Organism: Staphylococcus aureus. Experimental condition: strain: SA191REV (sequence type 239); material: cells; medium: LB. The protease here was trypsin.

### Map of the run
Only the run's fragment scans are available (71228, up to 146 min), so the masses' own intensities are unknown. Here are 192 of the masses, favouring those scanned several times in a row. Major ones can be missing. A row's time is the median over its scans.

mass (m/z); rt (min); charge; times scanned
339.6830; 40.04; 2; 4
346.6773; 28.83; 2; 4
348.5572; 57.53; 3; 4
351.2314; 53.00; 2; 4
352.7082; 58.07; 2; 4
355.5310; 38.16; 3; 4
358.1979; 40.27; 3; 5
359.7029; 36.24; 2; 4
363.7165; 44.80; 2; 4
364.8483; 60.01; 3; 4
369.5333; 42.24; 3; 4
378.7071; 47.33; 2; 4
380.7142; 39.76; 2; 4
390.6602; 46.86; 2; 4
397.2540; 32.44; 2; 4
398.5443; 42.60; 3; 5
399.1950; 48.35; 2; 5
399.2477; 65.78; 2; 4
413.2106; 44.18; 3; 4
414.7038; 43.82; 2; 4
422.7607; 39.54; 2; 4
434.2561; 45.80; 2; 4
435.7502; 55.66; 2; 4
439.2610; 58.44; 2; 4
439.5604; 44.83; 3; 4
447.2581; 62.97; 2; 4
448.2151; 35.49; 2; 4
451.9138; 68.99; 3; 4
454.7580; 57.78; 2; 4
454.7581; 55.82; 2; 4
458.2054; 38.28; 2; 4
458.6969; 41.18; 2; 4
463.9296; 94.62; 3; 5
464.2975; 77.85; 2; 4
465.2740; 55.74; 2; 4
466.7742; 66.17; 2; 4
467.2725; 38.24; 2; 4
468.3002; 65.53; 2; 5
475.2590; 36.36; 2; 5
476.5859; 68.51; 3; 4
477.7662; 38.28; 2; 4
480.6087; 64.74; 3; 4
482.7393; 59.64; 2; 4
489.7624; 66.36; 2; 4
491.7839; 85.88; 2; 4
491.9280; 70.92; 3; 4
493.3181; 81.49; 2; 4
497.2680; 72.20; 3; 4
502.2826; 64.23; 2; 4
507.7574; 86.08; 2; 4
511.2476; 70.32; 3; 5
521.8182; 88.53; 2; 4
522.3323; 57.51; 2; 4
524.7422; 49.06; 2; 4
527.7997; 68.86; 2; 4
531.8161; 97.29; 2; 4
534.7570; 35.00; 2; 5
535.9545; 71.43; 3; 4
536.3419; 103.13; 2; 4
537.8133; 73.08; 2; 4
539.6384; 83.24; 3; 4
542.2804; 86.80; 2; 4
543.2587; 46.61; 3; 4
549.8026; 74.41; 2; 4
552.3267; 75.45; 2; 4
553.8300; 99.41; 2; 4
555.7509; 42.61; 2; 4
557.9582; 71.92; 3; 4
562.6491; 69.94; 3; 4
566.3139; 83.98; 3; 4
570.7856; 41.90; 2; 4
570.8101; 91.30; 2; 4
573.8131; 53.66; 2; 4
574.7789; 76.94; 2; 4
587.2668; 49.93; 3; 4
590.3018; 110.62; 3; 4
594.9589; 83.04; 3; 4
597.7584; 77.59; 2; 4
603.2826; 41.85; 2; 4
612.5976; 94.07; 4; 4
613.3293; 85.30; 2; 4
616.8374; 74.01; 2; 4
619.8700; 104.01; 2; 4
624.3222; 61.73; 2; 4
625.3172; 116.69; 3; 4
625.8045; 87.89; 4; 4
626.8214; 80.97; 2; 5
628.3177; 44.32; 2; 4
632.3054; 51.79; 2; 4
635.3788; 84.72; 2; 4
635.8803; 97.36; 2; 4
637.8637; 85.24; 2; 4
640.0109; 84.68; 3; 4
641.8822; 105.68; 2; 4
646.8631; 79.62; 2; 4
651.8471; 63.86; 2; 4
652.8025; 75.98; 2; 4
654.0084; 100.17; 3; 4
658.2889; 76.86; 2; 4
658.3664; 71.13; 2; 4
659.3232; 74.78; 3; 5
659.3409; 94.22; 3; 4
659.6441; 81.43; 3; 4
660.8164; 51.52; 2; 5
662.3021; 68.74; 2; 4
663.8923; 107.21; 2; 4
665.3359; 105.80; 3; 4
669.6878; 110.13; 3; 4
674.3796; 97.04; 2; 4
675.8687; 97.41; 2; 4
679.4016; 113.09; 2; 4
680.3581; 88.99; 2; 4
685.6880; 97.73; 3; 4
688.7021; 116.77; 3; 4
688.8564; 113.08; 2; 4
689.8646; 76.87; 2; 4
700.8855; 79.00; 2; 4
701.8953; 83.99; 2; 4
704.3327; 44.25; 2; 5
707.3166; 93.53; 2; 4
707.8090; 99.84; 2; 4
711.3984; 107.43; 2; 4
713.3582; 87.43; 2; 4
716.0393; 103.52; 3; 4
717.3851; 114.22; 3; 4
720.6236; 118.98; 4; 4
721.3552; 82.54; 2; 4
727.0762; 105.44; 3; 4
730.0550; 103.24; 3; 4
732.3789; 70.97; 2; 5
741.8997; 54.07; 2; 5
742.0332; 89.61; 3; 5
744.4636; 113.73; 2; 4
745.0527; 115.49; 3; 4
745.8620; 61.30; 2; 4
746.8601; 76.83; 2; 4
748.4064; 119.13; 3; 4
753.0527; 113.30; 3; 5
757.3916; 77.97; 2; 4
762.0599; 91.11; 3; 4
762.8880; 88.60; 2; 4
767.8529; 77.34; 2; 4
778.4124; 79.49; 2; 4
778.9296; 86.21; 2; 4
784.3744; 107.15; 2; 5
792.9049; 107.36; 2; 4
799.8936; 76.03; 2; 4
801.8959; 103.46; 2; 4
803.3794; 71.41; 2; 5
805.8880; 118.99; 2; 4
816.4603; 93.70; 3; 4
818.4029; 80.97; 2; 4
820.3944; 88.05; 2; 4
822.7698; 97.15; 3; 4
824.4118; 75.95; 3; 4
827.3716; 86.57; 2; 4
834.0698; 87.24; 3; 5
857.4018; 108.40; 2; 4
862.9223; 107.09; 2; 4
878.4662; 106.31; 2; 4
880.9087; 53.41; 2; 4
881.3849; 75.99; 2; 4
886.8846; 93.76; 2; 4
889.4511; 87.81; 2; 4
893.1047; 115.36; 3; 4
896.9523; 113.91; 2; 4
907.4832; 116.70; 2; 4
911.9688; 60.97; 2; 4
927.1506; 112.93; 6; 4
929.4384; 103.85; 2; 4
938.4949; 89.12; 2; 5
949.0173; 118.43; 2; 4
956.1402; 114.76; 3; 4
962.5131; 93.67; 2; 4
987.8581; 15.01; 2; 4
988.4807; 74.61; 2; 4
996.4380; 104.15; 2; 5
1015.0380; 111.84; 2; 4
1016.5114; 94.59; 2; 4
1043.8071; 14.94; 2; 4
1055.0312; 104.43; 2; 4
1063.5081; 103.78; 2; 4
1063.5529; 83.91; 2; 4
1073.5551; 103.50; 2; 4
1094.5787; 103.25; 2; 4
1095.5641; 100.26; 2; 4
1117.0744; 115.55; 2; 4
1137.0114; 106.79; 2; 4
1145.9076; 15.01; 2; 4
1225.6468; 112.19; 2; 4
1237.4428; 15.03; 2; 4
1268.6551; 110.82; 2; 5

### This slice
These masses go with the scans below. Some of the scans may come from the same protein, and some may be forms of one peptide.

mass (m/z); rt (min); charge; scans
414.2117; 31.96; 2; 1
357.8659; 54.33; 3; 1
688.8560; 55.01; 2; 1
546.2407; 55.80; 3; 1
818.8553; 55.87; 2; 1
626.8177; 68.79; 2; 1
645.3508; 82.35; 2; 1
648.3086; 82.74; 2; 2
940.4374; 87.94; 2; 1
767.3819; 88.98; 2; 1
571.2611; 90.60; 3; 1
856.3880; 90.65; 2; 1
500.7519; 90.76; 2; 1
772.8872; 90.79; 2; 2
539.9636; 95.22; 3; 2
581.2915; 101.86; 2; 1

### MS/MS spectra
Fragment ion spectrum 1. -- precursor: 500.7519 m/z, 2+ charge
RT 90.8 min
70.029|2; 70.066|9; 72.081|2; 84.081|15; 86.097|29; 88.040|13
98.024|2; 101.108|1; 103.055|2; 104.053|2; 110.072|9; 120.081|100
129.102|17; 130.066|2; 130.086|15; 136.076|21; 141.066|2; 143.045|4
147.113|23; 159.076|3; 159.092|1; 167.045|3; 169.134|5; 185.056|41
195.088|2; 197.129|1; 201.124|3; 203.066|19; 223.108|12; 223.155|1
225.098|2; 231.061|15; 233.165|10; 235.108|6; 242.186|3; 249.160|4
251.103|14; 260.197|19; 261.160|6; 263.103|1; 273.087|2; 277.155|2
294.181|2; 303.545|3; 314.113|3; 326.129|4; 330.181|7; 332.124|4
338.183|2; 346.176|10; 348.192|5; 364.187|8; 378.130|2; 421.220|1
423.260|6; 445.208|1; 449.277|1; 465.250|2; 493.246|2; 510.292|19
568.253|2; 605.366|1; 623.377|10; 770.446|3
Top hit: DDFLSYLK - 99%
Annotated peaks: 147.113 [y1], 260.197 [y2], 423.260 [y3], 510.292 [y4], 623.377 [y5], 770.446 [y6], 231.061 [b2], 378.130 [b3], 129.102 [y1-H2O], 130.086 [y1-NH3], 242.186 [y2-H2O], 605.366 [y5-H2O], 88.040 [a1], 203.066 [a2], 201.124 [int(LS)], 223.108 [int(SY-CO)], 233.165 [int(FL-CO)], 235.108 [int(DF-CO)], 249.160 [int(YL-CO)], 251.103 [int(SY)], 261.160 [int(FL)], 263.103 [int(DF)], 277.155 [int(YL)], 330.181 [int(FLS-H2O)], 346.176 [int(LSY-H2O)], 348.192 [int(FLS)], 364.187 [int(LSY)], 84.081 [immonium K-NH3], 86.097 [immonium L/I], 101.108 [immonium K], 120.081 [immonium F], 136.076 [immonium Y]

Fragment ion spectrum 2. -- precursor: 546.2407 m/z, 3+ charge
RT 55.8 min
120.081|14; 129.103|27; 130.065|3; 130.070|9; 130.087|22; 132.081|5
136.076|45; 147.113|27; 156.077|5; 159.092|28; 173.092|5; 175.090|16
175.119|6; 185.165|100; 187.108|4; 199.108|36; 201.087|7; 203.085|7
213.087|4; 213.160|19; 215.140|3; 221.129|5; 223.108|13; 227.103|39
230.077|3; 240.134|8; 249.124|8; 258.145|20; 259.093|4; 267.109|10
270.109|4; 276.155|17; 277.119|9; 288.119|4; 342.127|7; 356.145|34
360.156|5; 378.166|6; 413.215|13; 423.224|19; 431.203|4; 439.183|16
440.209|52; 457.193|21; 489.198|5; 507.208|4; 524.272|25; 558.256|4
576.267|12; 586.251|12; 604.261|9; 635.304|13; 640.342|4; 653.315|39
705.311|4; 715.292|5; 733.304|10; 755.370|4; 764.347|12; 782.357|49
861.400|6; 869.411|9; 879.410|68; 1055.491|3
Top hit: MAESYWNDNIHEK - 99%
Annotated peaks: 147.113 [y1], 276.155 [y2], 413.215 [y3], 640.342 [y5], 755.370 [y6], 869.411 [y7], 1055.491 [y8], 203.085 [b2], 129.103 [y1-H2O], 130.087 [y1-NH3], 258.145 [y2-H2O], 130.070 [y2-NH3 2+], 175.090 [a2], 270.109 [int(AES-H2O)], 288.119 [int(AES)], 136.076 [immonium Y], 159.092 [immonium W]

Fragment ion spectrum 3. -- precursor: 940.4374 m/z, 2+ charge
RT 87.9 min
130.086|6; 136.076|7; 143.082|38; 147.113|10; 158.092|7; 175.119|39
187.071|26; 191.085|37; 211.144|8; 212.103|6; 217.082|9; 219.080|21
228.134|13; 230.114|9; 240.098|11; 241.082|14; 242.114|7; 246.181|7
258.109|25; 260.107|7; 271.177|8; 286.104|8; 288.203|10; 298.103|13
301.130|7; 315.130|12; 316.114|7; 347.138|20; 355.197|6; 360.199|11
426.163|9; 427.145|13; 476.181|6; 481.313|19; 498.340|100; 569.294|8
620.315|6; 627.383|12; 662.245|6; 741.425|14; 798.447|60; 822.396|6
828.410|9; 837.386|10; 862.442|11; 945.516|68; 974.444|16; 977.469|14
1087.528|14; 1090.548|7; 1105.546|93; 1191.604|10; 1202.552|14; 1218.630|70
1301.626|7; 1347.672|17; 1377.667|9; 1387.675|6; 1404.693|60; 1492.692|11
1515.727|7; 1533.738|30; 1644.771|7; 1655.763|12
Top hit: SMQEGELC[Carbamidomethyl]FGNEPLLR - 99%
Annotated peaks: 175.119 [y1], 288.203 [y2], 498.340 [y4], 627.383 [y5], 741.425 [y6], 798.447 [y7], 945.516 [y8], 1105.546 [y9], 1218.630 [y10], 1347.672 [y11], 1404.693 [y12], 1533.738 [y13], 219.080 [b2], 347.138 [b3], 476.181 [b4], 662.245 [b6], 158.092 [y1-NH3], 271.177 [y2-NH3], 481.313 [y4-NH3], 1087.528 [y9-H2O], 1387.675 [y12-NH3], 1515.727 [y13-H2O], 1644.771 [y14-NH3], 822.396 [y14-H2O 2+], 191.085 [a2], 187.071 [int(EG)], 211.144 [int(PL)], 230.114 [int(QE-CO)], 240.098 [int(QE-H2O)], 258.109 [int(QE)], 260.107 [int(MQ)], 298.103 [int(EGE-H2O)], 315.130 [int(QEG)], 316.114 [int(EGE)]

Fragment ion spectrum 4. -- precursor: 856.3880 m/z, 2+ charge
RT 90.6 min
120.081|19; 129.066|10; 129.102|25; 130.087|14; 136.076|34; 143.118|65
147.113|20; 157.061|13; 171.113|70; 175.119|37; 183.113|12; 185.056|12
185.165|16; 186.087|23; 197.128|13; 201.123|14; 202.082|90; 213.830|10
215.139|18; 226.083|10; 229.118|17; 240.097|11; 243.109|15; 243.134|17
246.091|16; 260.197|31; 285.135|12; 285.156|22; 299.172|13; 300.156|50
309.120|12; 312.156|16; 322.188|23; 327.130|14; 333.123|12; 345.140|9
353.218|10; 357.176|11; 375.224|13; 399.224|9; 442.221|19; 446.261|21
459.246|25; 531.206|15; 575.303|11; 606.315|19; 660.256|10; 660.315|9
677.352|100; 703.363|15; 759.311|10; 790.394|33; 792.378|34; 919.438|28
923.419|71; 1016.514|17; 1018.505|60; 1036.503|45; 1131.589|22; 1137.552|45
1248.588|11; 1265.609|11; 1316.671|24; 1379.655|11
Top hit: SNMNQTIMDAFHFR - 99%
Annotated peaks: 175.119 [y1], 322.188 [y2], 459.246 [y3], 606.315 [y4], 677.352 [y5], 792.378 [y6], 923.419 [y7], 1036.503 [y8], 1137.552 [y9], 1265.609 [y10], 1379.655 [y11], 202.082 [b2], 333.123 [b3], 442.221 [y3-NH3], 1248.588 [y10-NH3], 185.056 [b2-NH3], 197.128 [int(TI-H2O)], 215.139 [int(TI)], 243.109 [int(NQ)], 246.091 [int(NM)], 285.135 [int(FH)], 120.081 [immonium F]

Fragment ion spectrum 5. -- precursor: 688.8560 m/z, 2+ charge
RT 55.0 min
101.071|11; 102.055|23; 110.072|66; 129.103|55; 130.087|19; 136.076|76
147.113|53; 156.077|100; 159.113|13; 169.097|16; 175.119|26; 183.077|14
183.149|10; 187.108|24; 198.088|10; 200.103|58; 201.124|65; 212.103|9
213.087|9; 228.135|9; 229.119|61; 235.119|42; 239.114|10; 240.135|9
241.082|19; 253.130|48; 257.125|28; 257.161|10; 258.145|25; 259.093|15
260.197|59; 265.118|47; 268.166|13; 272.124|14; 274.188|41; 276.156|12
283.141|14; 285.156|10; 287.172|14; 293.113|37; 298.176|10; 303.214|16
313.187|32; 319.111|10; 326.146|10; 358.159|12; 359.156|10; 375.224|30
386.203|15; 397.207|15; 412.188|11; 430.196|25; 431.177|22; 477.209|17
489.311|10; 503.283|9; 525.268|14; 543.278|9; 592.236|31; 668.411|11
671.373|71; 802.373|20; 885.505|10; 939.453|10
Top hit: YEAQTIPAVEQK - 90%
Annotated peaks: 147.113 [y1], 503.283 [y4], 671.373 [y6], 885.505 [y8], 293.113 [b2], 129.103 [y1-H2O], 130.087 [y1-NH3], 257.161 [y2-H2O], 258.145 [y2-NH3], 386.203 [y3-H2O], 265.118 [a2], 268.166 [int(PAV)], 397.207 [int(PAVE)], 430.196 [int(EAQT)], 525.268 [int(PAVEQ)], 101.071 [immonium Q], 102.055 [immonium E], 136.076 [immonium Y]

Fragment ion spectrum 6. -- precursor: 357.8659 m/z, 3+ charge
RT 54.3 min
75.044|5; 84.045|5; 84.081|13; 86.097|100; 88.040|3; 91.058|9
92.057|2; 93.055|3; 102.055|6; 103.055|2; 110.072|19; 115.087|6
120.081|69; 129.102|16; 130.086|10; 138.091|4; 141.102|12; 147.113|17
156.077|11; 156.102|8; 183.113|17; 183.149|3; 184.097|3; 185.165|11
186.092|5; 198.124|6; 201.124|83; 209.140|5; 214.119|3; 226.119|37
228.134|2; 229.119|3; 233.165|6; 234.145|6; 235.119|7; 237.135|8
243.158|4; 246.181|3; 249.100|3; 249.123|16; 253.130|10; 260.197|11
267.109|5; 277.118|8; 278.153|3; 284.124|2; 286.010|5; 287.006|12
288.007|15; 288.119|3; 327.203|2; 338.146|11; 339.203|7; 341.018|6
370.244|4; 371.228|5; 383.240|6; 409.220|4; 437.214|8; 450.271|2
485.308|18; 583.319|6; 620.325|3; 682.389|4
Top hit: IFEVAEHVK - 98%
Annotated peaks: 147.113 [y1], 246.181 [y2], 383.240 [y3], 583.319 [y5], 682.389 [y6], 228.134 [y6 3+], 129.102 [y1-H2O], 130.086 [y1-NH3], 233.165 [a2], 338.146 [int(AEH)], 437.214 [int(VAEH)], 84.045 [immonium E-H2O], 84.081 [immonium K-NH3], 86.097 [immonium L/I], 102.055 [immonium E], 110.072 [immonium H], 120.081 [immonium F]

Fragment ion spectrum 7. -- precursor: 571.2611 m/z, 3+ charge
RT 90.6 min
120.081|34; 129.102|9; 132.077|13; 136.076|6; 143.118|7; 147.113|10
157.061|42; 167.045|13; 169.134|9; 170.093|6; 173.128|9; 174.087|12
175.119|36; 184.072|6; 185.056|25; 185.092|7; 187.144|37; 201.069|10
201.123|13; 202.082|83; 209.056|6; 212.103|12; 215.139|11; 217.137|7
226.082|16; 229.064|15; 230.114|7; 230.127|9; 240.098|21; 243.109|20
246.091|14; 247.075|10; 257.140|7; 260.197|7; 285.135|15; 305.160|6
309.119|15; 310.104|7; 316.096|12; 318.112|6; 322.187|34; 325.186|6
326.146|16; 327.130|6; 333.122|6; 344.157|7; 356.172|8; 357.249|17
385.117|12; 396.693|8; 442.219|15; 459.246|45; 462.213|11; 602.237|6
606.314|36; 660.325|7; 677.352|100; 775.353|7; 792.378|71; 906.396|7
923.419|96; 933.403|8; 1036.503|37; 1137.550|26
The same neutral mass as scan 4, in a different charge state and at about the same time. The peaks in common include that scan's y2, y3, y4, y5, y6, y7, y8 and y9.
Top hit: SNMNQTIMDAFHFR - 99%
Annotated peaks: 175.119 [y1], 322.187 [y2], 459.246 [y3], 230.127 [y3 2+], 606.314 [y4], 677.352 [y5], 792.378 [y6], 396.693 [y6 2+], 923.419 [y7], 462.213 [y7 2+], 1036.503 [y8], 1137.550 [y9], 202.082 [b2], 333.122 [b3], 305.160 [y2-NH3], 442.219 [y3-NH3], 660.325 [y5-NH3], 775.353 [y6-NH3], 906.396 [y7-NH3], 184.072 [b2-H2O], 185.056 [b2-NH3], 316.096 [b3-NH3], 174.087 [a2], 187.144 [int(TI-CO)], 212.103 [int(QT-H2O)], 215.139 [int(TI)], 230.114 [int(QT)], 243.109 [int(NQ)], 246.091 [int(NM)], 247.075 [int(MD)], 257.140 [int(FH-CO)], 285.135 [int(FH)], 318.112 [int(MDA)], 326.146 [int(NQT-H2O)], 344.157 [int(NQT)], 356.172 [int(AFH)], 120.081 [immonium F]

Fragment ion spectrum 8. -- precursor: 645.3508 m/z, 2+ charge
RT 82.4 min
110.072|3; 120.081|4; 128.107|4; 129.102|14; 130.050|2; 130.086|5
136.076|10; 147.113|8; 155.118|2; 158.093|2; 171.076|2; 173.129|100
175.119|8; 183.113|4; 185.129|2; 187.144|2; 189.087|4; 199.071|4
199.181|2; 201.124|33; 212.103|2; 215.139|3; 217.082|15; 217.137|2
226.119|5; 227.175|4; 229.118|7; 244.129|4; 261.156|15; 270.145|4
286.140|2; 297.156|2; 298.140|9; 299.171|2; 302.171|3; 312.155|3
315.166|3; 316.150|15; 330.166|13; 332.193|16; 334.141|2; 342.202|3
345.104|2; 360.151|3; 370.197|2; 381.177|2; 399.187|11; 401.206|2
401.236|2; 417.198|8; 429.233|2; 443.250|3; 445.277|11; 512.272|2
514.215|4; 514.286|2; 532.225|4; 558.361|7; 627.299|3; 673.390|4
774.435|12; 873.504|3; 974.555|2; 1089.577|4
Top hit: SLDTVTDILANK - 99%
Annotated peaks: 147.113 [y1], 261.156 [y2], 332.193 [y3], 445.277 [y4], 558.361 [y5], 673.390 [y6], 774.435 [y7], 873.504 [y8], 974.555 [y9], 1089.577 [y10], 201.124 [b2], 316.150 [b3], 417.198 [b4], 129.102 [y1-H2O], 130.086 [y1-NH3], 244.129 [y2-NH3], 315.166 [y3-NH3], 183.113 [b2-H2O], 298.140 [b3-H2O], 399.187 [b4-H2O], 173.129 [a2], 185.129 [int(LA)], 189.087 [int(DT-CO)], 199.071 [int(DT-H2O)], 199.181 [int(IL-CO)], 217.082 [int(DT)], 227.175 [int(IL)], 229.118 [int(LD)], 299.171 [int(LAN)], 302.171 [int(TVT)], 312.155 [int(LDT-H2O)], 330.166 [int(LDT)], 342.202 [int(DIL)], 429.233 [int(LDTV)], 443.250 [int(TDIL)]

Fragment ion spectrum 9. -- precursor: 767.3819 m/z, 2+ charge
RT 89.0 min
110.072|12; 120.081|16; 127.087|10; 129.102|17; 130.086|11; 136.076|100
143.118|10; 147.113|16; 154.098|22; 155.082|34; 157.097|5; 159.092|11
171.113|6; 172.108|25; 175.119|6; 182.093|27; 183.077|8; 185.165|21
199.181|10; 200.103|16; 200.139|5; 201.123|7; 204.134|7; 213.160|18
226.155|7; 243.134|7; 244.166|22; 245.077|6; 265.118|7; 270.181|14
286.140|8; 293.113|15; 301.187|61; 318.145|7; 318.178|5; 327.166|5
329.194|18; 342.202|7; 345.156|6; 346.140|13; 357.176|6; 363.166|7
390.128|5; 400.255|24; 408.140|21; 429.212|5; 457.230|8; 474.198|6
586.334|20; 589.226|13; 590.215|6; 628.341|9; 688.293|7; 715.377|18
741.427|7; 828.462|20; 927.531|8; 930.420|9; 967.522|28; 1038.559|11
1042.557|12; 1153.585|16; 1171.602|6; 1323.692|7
Top hit: QAYEDVIEWVGPK - 99%
Annotated peaks: 147.113 [y1], 244.166 [y2], 301.187 [y3], 400.255 [y4], 586.334 [y5], 715.377 [y6], 828.462 [y7], 927.531 [y8], 1042.557 [y9], 1171.602 [y10], 200.103 [b2], 363.166 [b3], 129.102 [y1-H2O], 130.086 [y1-NH3], 226.155 [y2-H2O], 1153.585 [y10-H2O], 182.093 [b2-H2O], 183.077 [b2-NH3], 345.156 [b3-H2O], 346.140 [b3-NH3], 474.198 [b4-H2O], 589.226 [b5-H2O], 590.215 [b5-NH3], 688.293 [b6-H2O], 930.420 [b8-H2O], 172.108 [a2], 127.087 [int(GP-CO)], 155.082 [int(GP)], 157.097 [int(VG)], 185.165 [int(VI-CO)], 213.160 [int(VI)], 243.134 [int(IE)], 245.077 [int(ED)], 265.118 [int(YE-CO)], 293.113 [int(YE)], 342.202 [int(VIE)], 390.128 [int(YED-H2O)], 408.140 [int(YED)], 429.212 [int(IEW)], 457.230 [int(EDVI)], 136.076 [immonium Y], 159.092 [immonium W]

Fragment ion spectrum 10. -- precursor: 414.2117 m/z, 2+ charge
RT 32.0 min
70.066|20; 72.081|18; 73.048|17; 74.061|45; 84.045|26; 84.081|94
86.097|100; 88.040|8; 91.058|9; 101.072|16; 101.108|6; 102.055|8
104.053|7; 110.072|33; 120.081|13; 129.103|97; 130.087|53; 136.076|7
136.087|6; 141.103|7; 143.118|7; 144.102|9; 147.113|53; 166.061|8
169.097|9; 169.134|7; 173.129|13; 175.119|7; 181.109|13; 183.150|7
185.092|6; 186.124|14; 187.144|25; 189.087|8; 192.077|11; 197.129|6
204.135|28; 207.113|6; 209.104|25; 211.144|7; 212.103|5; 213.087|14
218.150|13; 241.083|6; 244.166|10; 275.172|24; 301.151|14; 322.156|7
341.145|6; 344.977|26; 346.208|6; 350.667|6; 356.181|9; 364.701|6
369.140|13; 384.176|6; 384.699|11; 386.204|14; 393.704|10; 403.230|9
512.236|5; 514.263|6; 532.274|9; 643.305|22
Top hit: AHSWGAAK - 95%
Annotated peaks: 147.113 [y1], 218.150 [y2], 346.208 [y4], 209.104 [b2], 129.103 [y1-H2O], 130.087 [y1-NH3], 181.109 [a2], 84.081 [immonium K-NH3], 101.108 [immonium K], 110.072 [immonium H]

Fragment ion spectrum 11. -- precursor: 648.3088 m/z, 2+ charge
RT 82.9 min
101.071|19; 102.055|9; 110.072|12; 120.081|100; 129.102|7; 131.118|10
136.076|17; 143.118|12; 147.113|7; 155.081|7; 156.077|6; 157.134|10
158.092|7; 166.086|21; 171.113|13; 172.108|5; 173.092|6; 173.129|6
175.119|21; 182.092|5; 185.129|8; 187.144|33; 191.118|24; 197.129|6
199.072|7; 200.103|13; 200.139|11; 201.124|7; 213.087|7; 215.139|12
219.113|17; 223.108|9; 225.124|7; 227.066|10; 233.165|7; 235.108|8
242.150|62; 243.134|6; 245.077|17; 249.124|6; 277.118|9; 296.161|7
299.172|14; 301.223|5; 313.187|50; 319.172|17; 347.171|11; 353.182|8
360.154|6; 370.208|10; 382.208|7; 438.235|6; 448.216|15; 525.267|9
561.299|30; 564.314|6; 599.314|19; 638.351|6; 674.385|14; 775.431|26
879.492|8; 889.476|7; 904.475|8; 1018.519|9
Top hit: EDFETILESGR - 99%
Annotated peaks: 175.119 [y1], 319.172 [y3], 448.216 [y4], 561.299 [y5], 674.385 [y6], 775.431 [y7], 904.475 [y8], 245.077 [b2], 158.092 [y1-NH3], 227.066 [b2-H2O], 102.055 [a1], 120.081 [immonium F]

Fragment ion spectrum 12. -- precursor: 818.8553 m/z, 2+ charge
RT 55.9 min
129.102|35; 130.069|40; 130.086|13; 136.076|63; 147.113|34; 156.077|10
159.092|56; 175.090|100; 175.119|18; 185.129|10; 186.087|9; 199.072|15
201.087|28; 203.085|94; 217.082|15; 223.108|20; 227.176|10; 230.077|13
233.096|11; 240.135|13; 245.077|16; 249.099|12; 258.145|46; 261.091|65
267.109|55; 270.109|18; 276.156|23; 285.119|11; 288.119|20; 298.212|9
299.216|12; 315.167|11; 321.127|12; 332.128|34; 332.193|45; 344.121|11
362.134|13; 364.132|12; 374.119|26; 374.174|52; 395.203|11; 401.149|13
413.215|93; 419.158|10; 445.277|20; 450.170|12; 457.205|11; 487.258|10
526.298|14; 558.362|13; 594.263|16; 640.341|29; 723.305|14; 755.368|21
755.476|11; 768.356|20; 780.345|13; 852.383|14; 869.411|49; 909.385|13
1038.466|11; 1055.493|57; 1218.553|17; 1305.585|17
The same neutral mass as scan 2, at another charge and at about the same time. The peaks in common include scan 2's b2, y1, y2, y3, y5, y6, y7 and y8.
Top hit: MAESYWNDNIHEK - 99%
Annotated peaks: 147.113 [y1], 276.156 [y2], 413.215 [y3], 526.298 [y4], 640.341 [y5], 755.368 [y6], 869.411 [y7], 1055.493 [y8], 1218.553 [y9], 1305.585 [y10], 203.085 [b2], 332.128 [b3], 419.158 [b4], 129.102 [y1-H2O], 130.086 [y1-NH3], 258.145 [y2-H2O], 395.203 [y3-H2O], 852.383 [y7-NH3], 1038.466 [y8-NH3], 401.149 [b4-H2O], 175.090 [a2], 199.072 [int(ES-H2O)], 201.087 [int(AE)], 217.082 [int(ES)], 230.077 [int(ND)], 249.099 [int(HE-H2O)], 267.109 [int(HE)], 270.109 [int(AES-H2O)], 288.119 [int(AES)], 344.121 [int(NDN)], 457.205 [int(NDNI)], 136.076 [immonium Y], 159.092 [immonium W]

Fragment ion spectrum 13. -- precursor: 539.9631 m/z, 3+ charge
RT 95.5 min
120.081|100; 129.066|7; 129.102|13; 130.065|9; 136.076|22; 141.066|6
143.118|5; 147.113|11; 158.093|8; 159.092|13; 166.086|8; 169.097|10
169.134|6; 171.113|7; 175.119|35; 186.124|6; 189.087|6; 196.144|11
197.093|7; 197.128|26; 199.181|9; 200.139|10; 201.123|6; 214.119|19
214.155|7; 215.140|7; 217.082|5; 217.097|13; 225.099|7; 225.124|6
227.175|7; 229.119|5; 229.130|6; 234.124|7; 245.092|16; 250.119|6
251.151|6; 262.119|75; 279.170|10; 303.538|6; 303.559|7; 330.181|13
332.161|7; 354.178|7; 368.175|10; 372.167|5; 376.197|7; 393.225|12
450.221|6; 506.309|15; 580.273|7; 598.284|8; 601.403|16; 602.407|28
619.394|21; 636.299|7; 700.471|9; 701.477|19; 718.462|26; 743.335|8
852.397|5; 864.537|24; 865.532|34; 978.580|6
Top hit: QLDTASHFVLIFAR - 90%
Annotated peaks: 175.119 [y1], 393.225 [y3], 506.309 [y4], 619.394 [y5], 718.462 [y6], 865.532 [y7], 158.093 [y1-NH3], 229.130 [y2-NH3], 376.197 [y3-NH3], 225.124 [b2-NH3], 598.284 [b6-H2O], 368.175 [b7-H2O 2+], 214.155 [a2], 372.167 [int(SHF)], 120.081 [immonium F]

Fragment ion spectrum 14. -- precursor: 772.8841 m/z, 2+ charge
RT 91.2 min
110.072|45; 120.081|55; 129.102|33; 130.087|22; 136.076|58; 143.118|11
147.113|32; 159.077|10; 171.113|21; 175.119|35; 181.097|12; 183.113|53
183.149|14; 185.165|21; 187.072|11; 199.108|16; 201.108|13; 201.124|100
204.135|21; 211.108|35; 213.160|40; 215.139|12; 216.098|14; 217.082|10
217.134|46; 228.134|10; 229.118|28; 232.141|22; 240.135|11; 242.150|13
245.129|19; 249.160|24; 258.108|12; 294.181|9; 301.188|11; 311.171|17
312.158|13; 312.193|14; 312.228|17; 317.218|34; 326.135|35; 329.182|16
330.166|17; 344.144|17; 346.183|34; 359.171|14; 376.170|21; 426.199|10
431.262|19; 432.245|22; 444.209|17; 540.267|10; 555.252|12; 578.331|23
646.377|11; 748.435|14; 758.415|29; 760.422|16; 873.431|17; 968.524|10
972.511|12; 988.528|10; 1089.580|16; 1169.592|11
Top hit: MPFNSGYAVFNGLK - 99%
Annotated peaks: 147.113 [y1], 317.218 [y3], 431.262 [y4], 578.331 [y5], 748.435 [y7], 968.524 [y9], 1169.592 [y11], 376.170 [b3], 129.102 [y1-H2O], 130.087 [y1-NH3], 201.108 [a2], 359.171 [int(PFN)], 120.081 [immonium F], 136.076 [immonium Y]

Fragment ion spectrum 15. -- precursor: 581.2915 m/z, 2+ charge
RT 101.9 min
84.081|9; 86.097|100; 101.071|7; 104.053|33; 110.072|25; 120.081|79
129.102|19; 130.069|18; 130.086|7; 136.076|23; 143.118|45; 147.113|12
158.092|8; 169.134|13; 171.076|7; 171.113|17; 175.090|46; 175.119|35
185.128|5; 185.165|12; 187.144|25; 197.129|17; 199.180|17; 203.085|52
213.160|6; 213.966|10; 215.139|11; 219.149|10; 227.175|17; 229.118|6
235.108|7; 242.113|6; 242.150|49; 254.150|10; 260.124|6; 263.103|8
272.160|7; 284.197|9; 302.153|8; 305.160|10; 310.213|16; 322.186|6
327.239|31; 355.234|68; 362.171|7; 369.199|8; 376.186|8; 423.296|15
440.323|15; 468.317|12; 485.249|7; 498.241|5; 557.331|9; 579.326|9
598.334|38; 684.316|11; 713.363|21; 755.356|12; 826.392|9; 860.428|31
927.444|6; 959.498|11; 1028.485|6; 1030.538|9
Top hit: MAVFDLYFR - 99%
Annotated peaks: 175.119 [y1], 322.186 [y2], 485.249 [y3], 598.334 [y4], 713.363 [y5], 860.428 [y6], 959.498 [y7], 1030.538 [y8], 203.085 [b2], 302.153 [b3], 158.092 [y1-NH3], 305.160 [y2-NH3], 175.090 [a2], 229.118 [int(DL)], 235.108 [int(FD-CO)], 263.103 [int(FD)], 362.171 [int(VFD)], 376.186 [int(FDL)], 86.097 [immonium L/I], 104.053 [immonium M], 120.081 [immonium F], 136.076 [immonium Y]
Probably mixed in: GITITSAATTAAWEGHR (3+, m/z 581.63): 171.113 [b2], 272.160 [b3], 369.199 [y3], 498.241 [y4], 684.316 [y5], 755.356 [y6], 826.392 [y7], 927.444 [y8], 1028.485 [y9]

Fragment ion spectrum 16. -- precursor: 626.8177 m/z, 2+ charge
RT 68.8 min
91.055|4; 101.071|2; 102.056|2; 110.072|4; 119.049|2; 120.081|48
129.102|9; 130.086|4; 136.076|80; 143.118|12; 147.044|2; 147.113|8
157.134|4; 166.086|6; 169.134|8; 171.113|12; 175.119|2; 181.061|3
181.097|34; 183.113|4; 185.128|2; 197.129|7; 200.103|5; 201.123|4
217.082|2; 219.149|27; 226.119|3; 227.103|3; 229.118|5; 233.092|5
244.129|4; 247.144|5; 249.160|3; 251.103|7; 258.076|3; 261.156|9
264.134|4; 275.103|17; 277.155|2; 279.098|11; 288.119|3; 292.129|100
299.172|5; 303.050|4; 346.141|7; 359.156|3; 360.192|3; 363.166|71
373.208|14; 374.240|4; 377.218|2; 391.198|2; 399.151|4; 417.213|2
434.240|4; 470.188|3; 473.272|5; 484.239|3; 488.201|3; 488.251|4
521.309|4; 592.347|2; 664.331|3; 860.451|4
Top hit: not identified

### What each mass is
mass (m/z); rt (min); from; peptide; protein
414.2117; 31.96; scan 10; AHSWGAAK; SAV2523
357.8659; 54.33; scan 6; IFEVAEHVK; Nicotinate phosphoribosyltransferase (A0A0D3Q8S4)
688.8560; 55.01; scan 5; YEAQTIPAVEQK; SAV2523
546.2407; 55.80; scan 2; MAESYWNDNIHEK; Nicotinate phosphoribosyltransferase (A0A0D3Q8S4)
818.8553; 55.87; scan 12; MAESYWNDNIHEK; Nicotinate phosphoribosyltransferase (A0A0D3Q8S4)
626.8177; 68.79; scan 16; unlabelled; -
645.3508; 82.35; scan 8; SLDTVTDILANK; SAV2523
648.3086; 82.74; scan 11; EDFETILESGR; SAV2523
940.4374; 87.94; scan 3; SMQEGELC[Carbamidomethyl]FGNEPLLR; Nicotinate phosphoribosyltransferase (A0A0D3Q8S4)
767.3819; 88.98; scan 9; QAYEDVIEWVGPK; SAV2523
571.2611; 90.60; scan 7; SNMNQTIMDAFHFR; SAV2523
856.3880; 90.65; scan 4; SNMNQTIMDAFHFR; SAV2523
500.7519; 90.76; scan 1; DDFLSYLK; Nicotinate phosphoribosyltransferase (A0A0D3Q8S4)
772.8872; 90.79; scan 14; MPFNSGYAVFNGLK; Nicotinate phosphoribosyltransferase (A0A0D3Q8S4)
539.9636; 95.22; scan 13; QLDTASHFVLIFAR; SAV2523
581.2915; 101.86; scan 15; MAVFDLYFR; Nicotinate phosphoribosyltransferase (A0A0D3Q8S4)

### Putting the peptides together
- Scans 1, 2, 3, 6, 12, 14 and 15: 6 peptides of Nicotinate phosphoribosyltransferase (ACR79_12730, A0A0D3Q8S4). These scans cover residues 20-41, 43-56, 82-89, 99-114 and 474-482 of its 489 residues.
- Scans 4, 5, 7, 8, 9, 10, 11 and 13: 7 peptides of Putative NAD(P)H nitroreductase SAV2523 (SAV2523, Q99RB2). These scans cover residues 2-15, 30-40, 67-88, 108-119, 169-180 and 210-222 of its 223 residues.